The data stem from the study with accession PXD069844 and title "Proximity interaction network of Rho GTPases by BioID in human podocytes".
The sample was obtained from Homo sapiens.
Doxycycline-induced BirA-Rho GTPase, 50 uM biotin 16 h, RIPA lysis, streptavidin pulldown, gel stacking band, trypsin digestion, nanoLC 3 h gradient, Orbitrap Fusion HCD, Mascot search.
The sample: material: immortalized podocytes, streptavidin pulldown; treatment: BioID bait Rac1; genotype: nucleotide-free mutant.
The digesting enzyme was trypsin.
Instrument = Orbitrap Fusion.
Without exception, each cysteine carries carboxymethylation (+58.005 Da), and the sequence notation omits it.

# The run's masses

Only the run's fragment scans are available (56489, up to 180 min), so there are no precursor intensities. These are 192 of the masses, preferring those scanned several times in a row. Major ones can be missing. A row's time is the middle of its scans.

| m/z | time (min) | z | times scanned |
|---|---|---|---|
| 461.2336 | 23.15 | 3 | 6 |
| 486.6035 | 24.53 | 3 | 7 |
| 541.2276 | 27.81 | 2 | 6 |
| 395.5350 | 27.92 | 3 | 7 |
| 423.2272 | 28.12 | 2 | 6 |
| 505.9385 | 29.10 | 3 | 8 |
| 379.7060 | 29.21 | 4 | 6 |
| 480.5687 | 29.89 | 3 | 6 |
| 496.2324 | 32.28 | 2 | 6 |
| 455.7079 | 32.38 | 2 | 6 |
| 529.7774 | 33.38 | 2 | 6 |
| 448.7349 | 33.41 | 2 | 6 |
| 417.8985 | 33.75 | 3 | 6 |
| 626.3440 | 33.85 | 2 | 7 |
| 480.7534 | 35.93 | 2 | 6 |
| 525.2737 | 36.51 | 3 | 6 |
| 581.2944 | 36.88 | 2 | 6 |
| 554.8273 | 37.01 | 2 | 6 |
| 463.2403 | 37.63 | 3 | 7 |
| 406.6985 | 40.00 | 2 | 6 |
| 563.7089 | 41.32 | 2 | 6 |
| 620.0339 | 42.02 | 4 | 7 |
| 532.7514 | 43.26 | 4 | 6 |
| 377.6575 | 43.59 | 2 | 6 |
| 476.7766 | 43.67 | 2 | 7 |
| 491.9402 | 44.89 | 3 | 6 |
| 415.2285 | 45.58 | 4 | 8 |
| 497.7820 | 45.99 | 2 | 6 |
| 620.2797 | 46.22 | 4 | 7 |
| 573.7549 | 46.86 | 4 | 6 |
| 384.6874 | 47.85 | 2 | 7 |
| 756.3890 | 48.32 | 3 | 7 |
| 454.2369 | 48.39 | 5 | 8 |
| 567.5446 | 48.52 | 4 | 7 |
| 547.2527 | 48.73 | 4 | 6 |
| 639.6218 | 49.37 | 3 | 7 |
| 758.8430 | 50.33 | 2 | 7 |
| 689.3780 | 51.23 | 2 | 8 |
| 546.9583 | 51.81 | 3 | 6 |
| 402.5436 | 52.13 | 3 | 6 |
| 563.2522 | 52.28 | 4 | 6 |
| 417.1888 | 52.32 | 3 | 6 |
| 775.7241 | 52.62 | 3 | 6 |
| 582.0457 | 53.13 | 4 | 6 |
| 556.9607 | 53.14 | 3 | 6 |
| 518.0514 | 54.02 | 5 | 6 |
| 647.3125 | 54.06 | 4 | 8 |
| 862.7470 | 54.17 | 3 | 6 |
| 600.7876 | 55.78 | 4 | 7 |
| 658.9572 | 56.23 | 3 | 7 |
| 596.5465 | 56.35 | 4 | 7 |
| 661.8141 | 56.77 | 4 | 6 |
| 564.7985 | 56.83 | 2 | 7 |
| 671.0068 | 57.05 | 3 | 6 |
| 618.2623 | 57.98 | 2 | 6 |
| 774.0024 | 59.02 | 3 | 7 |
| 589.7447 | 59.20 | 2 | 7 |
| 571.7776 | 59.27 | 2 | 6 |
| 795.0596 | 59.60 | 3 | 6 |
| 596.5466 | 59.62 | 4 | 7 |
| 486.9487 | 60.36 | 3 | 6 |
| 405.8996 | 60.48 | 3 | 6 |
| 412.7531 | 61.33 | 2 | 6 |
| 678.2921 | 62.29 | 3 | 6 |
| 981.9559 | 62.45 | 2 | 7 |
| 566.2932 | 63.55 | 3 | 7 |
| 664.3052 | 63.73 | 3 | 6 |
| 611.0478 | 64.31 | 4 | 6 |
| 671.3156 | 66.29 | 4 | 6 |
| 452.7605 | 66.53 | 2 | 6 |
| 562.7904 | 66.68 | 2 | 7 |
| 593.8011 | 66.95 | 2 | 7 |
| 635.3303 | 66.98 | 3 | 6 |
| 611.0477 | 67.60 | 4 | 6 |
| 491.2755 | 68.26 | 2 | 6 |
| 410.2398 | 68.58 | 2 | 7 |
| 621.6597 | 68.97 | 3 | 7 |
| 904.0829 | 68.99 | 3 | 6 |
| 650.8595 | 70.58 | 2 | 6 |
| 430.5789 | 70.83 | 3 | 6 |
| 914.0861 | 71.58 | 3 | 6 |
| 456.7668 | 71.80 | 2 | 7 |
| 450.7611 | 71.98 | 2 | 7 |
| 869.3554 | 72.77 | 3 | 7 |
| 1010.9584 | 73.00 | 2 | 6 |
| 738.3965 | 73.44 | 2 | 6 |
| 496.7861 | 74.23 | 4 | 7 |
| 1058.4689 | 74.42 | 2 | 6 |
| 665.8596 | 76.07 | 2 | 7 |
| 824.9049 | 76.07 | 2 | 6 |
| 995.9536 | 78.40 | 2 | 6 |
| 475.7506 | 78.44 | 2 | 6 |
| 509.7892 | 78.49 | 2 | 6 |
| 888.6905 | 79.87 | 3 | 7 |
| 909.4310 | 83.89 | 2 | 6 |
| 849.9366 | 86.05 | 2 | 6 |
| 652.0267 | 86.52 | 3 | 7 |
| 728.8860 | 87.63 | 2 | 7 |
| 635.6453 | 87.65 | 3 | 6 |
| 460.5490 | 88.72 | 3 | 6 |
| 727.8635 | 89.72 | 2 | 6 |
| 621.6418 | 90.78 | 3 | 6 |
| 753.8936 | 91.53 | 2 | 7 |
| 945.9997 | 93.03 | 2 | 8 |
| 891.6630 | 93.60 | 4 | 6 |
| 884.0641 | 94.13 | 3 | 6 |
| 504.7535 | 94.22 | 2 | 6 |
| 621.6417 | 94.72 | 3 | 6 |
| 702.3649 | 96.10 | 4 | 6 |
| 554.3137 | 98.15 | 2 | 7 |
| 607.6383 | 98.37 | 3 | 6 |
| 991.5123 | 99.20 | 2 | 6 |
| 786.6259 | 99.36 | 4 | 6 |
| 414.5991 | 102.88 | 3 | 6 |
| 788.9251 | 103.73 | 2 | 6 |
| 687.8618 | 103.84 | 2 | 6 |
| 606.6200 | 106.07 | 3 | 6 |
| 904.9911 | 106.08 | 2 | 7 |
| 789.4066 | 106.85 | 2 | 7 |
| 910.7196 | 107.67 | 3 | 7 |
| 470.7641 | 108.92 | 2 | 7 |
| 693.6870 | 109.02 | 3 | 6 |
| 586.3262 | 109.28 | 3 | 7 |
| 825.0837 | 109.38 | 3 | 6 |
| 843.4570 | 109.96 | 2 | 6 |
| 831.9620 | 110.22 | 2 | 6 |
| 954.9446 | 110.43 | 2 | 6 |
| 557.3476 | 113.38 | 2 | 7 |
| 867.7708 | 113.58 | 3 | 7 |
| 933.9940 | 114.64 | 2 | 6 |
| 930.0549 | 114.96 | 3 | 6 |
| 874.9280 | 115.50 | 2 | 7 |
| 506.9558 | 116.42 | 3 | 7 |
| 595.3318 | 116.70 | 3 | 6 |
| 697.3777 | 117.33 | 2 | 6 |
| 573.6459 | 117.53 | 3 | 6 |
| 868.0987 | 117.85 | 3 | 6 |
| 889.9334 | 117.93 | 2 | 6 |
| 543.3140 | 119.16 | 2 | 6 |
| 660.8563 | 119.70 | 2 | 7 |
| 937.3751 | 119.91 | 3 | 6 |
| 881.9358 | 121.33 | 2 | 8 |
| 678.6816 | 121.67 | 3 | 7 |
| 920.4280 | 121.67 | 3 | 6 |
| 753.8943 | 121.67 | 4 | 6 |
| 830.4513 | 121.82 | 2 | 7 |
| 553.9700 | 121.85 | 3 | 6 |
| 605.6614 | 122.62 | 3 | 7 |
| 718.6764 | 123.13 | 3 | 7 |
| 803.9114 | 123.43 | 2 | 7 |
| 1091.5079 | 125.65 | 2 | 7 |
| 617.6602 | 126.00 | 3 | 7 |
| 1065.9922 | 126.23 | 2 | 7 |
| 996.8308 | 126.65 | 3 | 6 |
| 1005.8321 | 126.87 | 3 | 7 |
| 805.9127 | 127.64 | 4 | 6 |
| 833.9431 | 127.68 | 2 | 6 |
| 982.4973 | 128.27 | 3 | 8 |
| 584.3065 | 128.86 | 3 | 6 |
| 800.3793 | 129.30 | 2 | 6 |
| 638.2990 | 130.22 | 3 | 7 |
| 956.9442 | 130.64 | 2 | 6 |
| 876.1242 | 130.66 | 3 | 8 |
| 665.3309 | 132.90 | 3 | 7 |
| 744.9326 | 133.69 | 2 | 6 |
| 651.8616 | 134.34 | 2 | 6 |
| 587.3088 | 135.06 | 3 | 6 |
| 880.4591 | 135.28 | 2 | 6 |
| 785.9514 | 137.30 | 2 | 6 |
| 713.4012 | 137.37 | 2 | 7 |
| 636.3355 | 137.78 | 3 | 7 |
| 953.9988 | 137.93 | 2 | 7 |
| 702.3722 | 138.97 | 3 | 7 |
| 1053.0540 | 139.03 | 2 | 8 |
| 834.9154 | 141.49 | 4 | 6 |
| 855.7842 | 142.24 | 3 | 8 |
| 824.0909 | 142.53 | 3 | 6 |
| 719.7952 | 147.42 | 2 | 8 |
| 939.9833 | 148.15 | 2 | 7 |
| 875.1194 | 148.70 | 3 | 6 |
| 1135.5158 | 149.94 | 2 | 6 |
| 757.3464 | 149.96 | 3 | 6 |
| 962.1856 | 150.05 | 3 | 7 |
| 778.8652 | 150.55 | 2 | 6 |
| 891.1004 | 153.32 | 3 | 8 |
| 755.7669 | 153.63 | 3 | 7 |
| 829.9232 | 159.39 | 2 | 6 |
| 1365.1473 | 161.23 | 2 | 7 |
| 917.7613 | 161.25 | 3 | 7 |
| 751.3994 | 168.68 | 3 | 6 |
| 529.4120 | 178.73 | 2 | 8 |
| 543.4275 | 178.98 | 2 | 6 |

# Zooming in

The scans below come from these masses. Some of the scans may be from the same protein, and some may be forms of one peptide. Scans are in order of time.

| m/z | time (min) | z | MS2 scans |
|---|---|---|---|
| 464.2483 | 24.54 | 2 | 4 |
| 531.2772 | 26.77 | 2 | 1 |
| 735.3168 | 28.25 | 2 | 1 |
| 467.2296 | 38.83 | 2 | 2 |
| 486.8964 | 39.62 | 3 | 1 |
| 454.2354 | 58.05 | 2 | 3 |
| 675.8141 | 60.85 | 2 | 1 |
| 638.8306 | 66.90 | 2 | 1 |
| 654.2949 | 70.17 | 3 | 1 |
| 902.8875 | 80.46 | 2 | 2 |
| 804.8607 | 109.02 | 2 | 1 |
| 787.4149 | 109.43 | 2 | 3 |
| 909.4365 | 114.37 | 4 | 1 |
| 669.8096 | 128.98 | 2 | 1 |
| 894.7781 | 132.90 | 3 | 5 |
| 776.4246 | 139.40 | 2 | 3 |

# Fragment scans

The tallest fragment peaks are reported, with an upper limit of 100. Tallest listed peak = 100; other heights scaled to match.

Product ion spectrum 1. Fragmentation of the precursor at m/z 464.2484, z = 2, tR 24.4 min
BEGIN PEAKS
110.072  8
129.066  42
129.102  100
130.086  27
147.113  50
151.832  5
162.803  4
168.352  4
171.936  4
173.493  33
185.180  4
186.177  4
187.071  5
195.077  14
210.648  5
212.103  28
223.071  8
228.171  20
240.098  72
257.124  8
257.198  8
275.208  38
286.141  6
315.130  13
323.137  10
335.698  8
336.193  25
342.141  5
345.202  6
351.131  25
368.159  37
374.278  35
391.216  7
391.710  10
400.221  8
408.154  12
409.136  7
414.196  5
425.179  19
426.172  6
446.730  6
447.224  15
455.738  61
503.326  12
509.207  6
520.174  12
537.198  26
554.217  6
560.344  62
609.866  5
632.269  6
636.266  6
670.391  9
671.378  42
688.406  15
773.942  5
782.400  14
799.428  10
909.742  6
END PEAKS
Peptide candidates:
- QQE[-18.0106]GGIVSK, 90%
What each peak is: 147.113 = y1; 503.326 = y5; 560.344 = y6; 671.378 = y7; 336.193 = y7^2; 799.428 = y8; 400.221 = y8^2; 257.124 = b2; 368.159 = b3; 425.179 = b4; 129.102 = y1-H2O; 130.086 = y1-NH3; 782.400 = y8-NH3; 391.216 = y8-H2O^2; 391.710 = y8-NH3^2; 240.098 = b2-NH3; 351.131 = b3-NH3; 408.154 = b4-NH3; 455.738 = precursor-NH3^2

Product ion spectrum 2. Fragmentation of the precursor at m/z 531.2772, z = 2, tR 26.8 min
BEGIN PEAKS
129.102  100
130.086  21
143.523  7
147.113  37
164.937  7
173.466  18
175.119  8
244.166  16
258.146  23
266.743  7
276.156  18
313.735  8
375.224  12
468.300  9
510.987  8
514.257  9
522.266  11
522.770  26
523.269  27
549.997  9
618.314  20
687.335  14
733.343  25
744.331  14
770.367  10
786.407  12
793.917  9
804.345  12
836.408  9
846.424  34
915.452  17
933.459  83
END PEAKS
Peptide candidates:
- KSLDNEVEK, 99%
What each peak is: 147.113 = y1; 276.156 = y2; 375.224 = y3; 618.314 = y5; 733.343 = y6; 846.424 = y7; 933.459 = y8; 687.335 = b6; 786.407 = b7; 915.452 = b8; 129.102 = y1-H2O; 130.086 = y1-NH3; 258.146 = y2-H2O; 522.266 = precursor-H2O^2; 522.770 = precursor-NH3^2; 523.269 = precursor-NH3^2 M+1

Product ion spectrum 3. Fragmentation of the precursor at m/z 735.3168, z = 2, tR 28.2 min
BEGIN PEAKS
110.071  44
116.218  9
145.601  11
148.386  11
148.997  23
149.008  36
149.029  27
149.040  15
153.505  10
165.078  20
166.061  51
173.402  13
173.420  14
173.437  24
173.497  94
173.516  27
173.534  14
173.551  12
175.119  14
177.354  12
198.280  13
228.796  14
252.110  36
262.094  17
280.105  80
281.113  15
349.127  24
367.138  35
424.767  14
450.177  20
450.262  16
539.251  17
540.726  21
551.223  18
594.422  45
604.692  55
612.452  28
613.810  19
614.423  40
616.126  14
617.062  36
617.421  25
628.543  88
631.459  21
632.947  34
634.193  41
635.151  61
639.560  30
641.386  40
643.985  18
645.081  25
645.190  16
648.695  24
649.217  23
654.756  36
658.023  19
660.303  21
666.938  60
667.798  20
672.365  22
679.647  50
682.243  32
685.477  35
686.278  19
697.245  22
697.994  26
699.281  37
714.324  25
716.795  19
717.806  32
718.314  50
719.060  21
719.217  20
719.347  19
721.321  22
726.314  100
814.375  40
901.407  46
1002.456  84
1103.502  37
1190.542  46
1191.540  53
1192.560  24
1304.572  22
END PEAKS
Peptide candidates:
- [+27.9949]-HNSTTSSTSSGGYR, 90%
What each peak is: 175.119 = y1; 539.251 = y5; 814.375 = y8; 901.407 = y9; 1002.456 = y10; 1103.502 = y11; 1190.542 = y12; 1304.572 = y13; 166.061 = b1; 280.105 = b2; 367.138 = b3; 262.094 = b2-H2O; 349.127 = b3-H2O; 450.177 = b4-H2O; 551.223 = b5-H2O; 252.110 = a2; 726.314 = precursor-H2O^2; 110.071 = immonium H; 1191.540 = y12 M+1

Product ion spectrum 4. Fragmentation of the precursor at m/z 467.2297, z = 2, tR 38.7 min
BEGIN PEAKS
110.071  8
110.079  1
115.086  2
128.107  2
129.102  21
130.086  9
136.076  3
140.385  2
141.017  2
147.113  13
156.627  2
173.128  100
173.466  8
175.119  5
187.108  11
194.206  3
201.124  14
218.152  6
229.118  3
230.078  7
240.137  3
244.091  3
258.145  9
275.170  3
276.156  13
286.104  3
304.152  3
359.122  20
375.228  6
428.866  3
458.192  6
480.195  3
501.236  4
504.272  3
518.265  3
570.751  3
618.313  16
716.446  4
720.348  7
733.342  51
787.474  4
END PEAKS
Against scan 2, this peptide measures about 128.10 Da lighter. The peaks in common include scan 2's y1, y2, y3, y5 and y6.
Peptide candidates:
- SLDNEVEK, 99%
What each peak is: 147.113 = y1; 276.156 = y2; 375.228 = y3; 504.272 = y4; 618.313 = y5; 733.342 = y6; 201.124 = b2; 129.102 = y1-H2O; 130.086 = y1-NH3; 258.145 = y2-H2O; 173.128 = a2; 229.118 = LD internal; 230.078 = DN internal; 359.122 = DNE internal; 458.192 = DNEV internal

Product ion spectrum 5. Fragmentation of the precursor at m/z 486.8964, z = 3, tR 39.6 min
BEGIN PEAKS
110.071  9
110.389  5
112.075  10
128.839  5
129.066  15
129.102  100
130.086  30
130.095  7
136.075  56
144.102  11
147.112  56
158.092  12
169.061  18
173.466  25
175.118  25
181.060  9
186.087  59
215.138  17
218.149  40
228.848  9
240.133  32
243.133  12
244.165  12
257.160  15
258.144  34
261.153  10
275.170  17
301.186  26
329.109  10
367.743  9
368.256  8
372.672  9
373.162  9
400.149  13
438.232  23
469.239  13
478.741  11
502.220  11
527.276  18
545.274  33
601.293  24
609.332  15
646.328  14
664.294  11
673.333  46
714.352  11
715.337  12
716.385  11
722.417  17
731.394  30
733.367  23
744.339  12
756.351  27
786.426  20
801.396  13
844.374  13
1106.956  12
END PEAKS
Peptide candidates:
- LEKEDENYYQK, 99%
What each peak is: 147.112 = y1; 275.170 = y2; 438.232 = y3; 601.293 = y4; 715.337 = y5; 844.374 = y6; 243.133 = b2; 744.339 = b6; 372.672 = b6^2; 129.102 = y1-H2O; 130.086 = y1-NH3; 257.160 = y2-H2O; 258.144 = y2-NH3; 664.294 = y10-H2O^2; 502.220 = b8-H2O^2; 215.138 = a2; 136.075 = immonium Y

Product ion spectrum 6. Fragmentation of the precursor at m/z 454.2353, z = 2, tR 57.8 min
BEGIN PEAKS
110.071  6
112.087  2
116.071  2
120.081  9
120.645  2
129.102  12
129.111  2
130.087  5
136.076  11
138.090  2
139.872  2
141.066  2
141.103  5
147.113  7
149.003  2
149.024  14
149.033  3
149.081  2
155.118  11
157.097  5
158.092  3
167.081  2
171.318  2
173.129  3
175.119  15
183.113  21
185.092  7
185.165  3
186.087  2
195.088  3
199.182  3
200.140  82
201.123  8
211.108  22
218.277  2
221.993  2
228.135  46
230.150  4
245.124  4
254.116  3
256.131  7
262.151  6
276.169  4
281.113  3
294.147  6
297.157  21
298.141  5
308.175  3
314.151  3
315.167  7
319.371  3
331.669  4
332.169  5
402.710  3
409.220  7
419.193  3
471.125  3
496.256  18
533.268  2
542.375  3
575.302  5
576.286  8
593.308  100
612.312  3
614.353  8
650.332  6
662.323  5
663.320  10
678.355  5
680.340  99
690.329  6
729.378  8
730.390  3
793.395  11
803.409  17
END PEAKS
Peptide candidates:
- NLSPSFSR, 90%
What each peak is: 175.119 = y1; 262.151 = y2; 409.220 = y3; 496.256 = y4; 593.308 = y5; 297.157 = y5^2; 680.340 = y6; 228.135 = b2; 315.167 = b3; 158.092 = y1-NH3; 245.124 = y2-NH3; 575.302 = y5-H2O; 576.286 = y5-NH3; 662.323 = y6-H2O; 663.320 = y6-NH3; 331.669 = y6-H2O^2; 211.108 = b2-NH3; 298.141 = b3-NH3; 200.140 = a2; 157.097 = SP-CO internal; 167.081 = SP-H2O internal; 173.129 = LS-CO internal; 183.113 = LS-H2O internal; 185.092 = SP internal; 201.123 = LS internal; 419.193 = SPSF internal; 112.087 = immonium R-NH3; 120.081 = immonium F

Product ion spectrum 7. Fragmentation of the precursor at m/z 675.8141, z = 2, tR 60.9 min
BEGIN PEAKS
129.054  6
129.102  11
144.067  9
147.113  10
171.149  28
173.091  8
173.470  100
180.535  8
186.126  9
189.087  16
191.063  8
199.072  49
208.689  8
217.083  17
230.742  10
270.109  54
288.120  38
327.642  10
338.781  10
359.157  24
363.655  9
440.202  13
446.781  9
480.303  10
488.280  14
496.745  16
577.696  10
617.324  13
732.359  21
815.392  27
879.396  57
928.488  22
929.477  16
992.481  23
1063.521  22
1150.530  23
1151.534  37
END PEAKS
Peptide candidates:
- DTAALM[+15.9949]DENNLK, 99%
What each peak is: 147.113 = y1; 488.280 = y4; 617.324 = y5; 732.359 = y6; 879.396 = y7; 440.202 = y7^2; 992.481 = y8; 496.745 = y8^2; 1063.521 = y9; 217.083 = b2; 288.120 = b3; 359.157 = b4; 129.102 = y1-H2O; 815.392 = y7-CH4SO; 199.072 = b2-H2O; 270.109 = b3-H2O; 189.087 = a2; 173.091 = TA internal

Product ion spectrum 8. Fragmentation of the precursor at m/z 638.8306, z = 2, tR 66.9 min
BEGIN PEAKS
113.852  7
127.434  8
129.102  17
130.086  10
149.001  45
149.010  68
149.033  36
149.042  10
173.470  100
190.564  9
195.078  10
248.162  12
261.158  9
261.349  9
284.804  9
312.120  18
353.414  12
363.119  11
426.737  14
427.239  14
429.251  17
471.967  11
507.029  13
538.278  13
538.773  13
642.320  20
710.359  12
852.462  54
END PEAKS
Peptide candidates:
- [-17.0265]-QEALPLHQETK, 90%
What each peak is: 248.162 = y2; 642.320 = y5; 852.462 = y7; 426.737 = y7^2; 312.120 = b3; 129.102 = y1-H2O; 130.086 = y1-NH3; 427.239 = y7^2 M+1

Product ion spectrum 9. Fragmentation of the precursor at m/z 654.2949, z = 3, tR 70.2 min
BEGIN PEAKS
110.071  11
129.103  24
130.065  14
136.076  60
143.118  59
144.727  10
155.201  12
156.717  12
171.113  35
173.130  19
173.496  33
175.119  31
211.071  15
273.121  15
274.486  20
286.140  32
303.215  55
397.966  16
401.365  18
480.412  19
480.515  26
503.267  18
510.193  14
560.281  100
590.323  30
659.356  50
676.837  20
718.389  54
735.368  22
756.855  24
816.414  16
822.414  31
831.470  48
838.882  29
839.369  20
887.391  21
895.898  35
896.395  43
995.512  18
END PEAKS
Peptide candidates:
- VADYCENNYIQATDKR, 99%
What each peak is: 175.119 = y1; 303.215 = y2; 590.323 = y5; 718.389 = y6; 831.470 = y7; 756.855 = y12^2; 895.898 = y14^2; 171.113 = b2; 286.140 = b3; 143.118 = a2; 136.076 = immonium Y; 896.395 = y14^2 M+1

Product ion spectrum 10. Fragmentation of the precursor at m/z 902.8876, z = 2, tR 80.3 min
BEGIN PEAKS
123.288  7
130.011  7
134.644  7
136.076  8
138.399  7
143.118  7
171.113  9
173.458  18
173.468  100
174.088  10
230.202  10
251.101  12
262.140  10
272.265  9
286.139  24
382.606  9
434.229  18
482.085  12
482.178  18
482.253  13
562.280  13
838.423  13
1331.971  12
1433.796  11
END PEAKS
Against scan 9, this peptide measures about 156.10 Da lighter. Shared peaks include that scan's b2 and b3. Moved by the same mass: scan 9's y5 to 434.229 (y4 here), y6 to 562.280 (y5 here).
Peptide candidates:
- VADYCENNYIQATDK, 90%
What each peak is: 262.140 = y2; 434.229 = y4; 562.280 = y5; 838.423 = y7; 171.113 = b2; 286.139 = b3; 143.118 = a2; 136.076 = immonium Y

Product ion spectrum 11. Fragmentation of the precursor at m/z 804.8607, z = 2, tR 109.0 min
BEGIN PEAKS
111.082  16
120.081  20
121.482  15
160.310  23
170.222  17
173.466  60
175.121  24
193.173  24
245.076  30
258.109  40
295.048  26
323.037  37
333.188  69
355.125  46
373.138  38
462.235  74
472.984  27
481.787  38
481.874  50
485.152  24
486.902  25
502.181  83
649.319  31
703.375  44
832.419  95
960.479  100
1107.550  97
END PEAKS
Peptide candidates:
- S[+27.9949]EQEFQEQLESAR, 45%
- [+27.9949]-SEQEFQEQLESAR, 40%
Same sequence; the site is what is uncertain.
What each peak is, taking the likeliest candidate: 175.121 = y1; 333.188 = y3; 462.235 = y4; 703.375 = y6; 832.419 = y7; 960.479 = y8; 1107.550 = y9; 245.076 = b2; 373.138 = b3; 502.181 = b4; 355.125 = b3-H2O; 485.152 = b4-NH3; 258.109 = EQ internal; 120.081 = immonium F

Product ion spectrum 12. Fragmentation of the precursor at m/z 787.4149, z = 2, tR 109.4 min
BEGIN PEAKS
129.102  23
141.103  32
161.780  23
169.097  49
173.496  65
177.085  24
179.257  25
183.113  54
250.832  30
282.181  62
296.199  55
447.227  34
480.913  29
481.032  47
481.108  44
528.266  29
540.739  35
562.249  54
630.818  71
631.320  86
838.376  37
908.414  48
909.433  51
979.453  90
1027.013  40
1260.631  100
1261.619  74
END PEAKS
Peptide candidates:
- VTIPALAAQFN[+0.9840]GNEK, 85%
What each peak is: 447.227 = y4; 562.249 = y5; 908.414 = y8; 979.453 = y9; 1260.631 = y12; 630.818 = y12^2; 129.102 = y1-H2O; 183.113 = b2-H2O; 296.199 = b3-H2O; 282.181 = IPA internal; 631.320 = y12^2 M+1

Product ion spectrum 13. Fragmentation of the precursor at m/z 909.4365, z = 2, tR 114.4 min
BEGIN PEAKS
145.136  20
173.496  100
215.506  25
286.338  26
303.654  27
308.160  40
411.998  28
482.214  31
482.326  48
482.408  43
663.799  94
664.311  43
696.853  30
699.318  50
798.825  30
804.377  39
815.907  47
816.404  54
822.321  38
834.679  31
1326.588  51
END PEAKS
Peptide candidates: not identified

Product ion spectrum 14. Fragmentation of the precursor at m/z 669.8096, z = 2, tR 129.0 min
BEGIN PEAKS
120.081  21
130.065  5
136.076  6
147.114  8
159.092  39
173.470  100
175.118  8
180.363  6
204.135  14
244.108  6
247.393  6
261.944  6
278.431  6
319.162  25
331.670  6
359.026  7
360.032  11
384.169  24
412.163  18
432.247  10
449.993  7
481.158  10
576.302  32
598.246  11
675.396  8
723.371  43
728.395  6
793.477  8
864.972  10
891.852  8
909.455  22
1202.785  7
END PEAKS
Peptide candidates:
- EGGWWFGSLN[+0.9840]GK, 99%
What each peak is: 147.114 = y1; 204.135 = y2; 319.162 = y3; 432.247 = y4; 576.302 = y6; 723.371 = y7; 909.455 = y8; 412.163 = b4-H2O; 598.246 = b5-H2O; 244.108 = GW internal; 120.081 = immonium F; 159.092 = immonium W

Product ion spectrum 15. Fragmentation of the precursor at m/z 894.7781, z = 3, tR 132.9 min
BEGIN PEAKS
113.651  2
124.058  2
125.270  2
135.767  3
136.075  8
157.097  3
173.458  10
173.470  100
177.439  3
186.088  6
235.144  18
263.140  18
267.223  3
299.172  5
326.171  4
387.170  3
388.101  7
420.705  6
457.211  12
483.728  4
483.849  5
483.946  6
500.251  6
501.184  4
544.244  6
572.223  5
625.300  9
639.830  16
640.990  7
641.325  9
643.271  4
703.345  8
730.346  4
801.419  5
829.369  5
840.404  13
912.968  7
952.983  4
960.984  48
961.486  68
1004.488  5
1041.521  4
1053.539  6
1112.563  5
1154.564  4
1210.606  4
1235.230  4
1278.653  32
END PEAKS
Peptide candidates:
- YVLGQNSPPFDSVPEVIHYYTTR, 90%
What each peak is: 703.345 = y5; 840.404 = y6; 420.705 = y6^2; 1278.653 = y10; 639.830 = y10^2; 960.984 = y16^2; 1210.606 = y21^2; 263.140 = b2; 235.144 = a2; 299.172 = LGQ internal; 326.171 = VPE internal; 457.211 = PPFD internal; 544.244 = PPFDS internal; 136.075 = immonium Y; 961.486 = y16^2 M+1

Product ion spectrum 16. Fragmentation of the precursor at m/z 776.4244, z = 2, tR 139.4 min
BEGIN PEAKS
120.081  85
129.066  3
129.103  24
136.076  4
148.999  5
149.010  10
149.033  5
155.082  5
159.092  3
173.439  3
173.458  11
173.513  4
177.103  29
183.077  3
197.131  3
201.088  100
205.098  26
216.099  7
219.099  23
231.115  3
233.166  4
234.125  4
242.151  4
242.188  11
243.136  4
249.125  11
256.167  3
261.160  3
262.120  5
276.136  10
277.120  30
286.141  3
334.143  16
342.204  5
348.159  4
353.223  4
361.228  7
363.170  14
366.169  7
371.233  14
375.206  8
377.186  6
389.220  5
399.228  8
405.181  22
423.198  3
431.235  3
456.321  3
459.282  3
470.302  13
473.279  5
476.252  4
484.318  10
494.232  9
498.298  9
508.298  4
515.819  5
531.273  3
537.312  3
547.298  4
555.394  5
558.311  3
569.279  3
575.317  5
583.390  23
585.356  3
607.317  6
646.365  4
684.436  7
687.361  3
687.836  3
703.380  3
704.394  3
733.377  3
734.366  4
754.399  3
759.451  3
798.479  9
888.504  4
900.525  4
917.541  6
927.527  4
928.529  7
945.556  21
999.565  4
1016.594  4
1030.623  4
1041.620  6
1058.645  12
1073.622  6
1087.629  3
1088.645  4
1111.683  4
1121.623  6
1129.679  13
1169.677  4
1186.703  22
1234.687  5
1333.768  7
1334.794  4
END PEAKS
Peptide candidates:
- LKEIVTNFLAGFEA, 99%
What each peak is: 219.099 = y2; 366.169 = y3; 423.198 = y4; 494.232 = y5; 607.317 = y6; 754.399 = y7; 242.188 = b2; 371.233 = b3; 484.318 = b4; 583.390 = b5; 684.436 = b6; 798.479 = b7; 945.556 = b8; 473.279 = b8^2; 1058.645 = b9; 1129.679 = b10; 1186.703 = b11; 1333.768 = b12; 201.088 = y2-H2O; 348.159 = y3-H2O; 405.181 = y4-H2O; 353.223 = b3-H2O; 927.527 = b8-H2O; 928.529 = b8-NH3; 1041.620 = b9-NH3; 1111.683 = b10-H2O; 1169.677 = b11-NH3; 456.321 = a4; 555.394 = a5; 129.066 = AG internal; 177.103 = GF-CO internal; 205.098 = GF internal; 216.099 = TN internal; 234.125 = NF-CO internal; 242.151 = LAG internal; 243.136 = EI internal; 249.125 = FE-CO internal; 262.120 = NF internal; 276.136 = AGF internal; 277.120 = FE internal; 334.143 = GFE internal; 342.204 = EIV internal; 363.170 = TNF internal; 375.206 = NFL internal; 389.220 = FLAG internal; 470.302 = KEIV internal; 120.081 = immonium F

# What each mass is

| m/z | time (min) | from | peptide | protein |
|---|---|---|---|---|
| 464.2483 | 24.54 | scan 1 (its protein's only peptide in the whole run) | QQE[-18.0106]GGIVSK | HSPB8 (rests on one peptide) |
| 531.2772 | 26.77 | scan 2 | KSLDNEVEK | NOSTRIN |
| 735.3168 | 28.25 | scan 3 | [+27.9949]-HNSTTSSTSSGGYR | ABI1 |
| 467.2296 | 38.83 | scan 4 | SLDNEVEK | NOSTRIN |
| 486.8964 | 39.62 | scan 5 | LEKEDENYYQK | NOSTRIN |
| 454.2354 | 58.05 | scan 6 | NLSPSFSR | KNOP1 |
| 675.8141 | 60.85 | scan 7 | DTAALM[+15.9949]DENNLK | NOSTRIN |
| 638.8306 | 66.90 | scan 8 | [-17.0265]-QEALPLHQETK | KTN1 |
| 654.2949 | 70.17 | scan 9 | VADYCENNYIQATDKR | ABI1 |
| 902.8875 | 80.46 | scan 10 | VADYCENNYIQATDK | ABI1 |
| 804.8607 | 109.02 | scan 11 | S[+27.9949]EQEFQEQLESAR (site uncertain) | MCCC1 |
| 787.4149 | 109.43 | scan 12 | VTIPALAAQFN[+0.9840]GNEK | SHB |
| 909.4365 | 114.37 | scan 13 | no label | - |
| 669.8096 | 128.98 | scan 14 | EGGWWFGSLN[+0.9840]GK | NOSTRIN |
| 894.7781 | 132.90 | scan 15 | YVLGQNSPPFDSVPEVIHYYTTR | SHB |
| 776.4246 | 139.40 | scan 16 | LKEIVTNFLAGFEA | ATP5F1A |

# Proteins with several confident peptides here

- Scans 2, 4, 5, 7 and 14: 5 peptides of Nostrin (NOSTRIN, Q8IVI9). These scans cover residues 113-121, 180-190, 344-355 and 472-483 of its 506 residues.
- Scans 3, 9 and 10: 3 peptides of Abl interactor 1 (ABI1, Q8IZP0). These scans cover residues 29-44 and 321-334 of its 508 residues.
- Scans 12 and 15: 2 peptides of SH2 domain-containing adapter protein B (SHB, Q15464). These scans cover residues 345-359 and 466-488 of its 509 residues.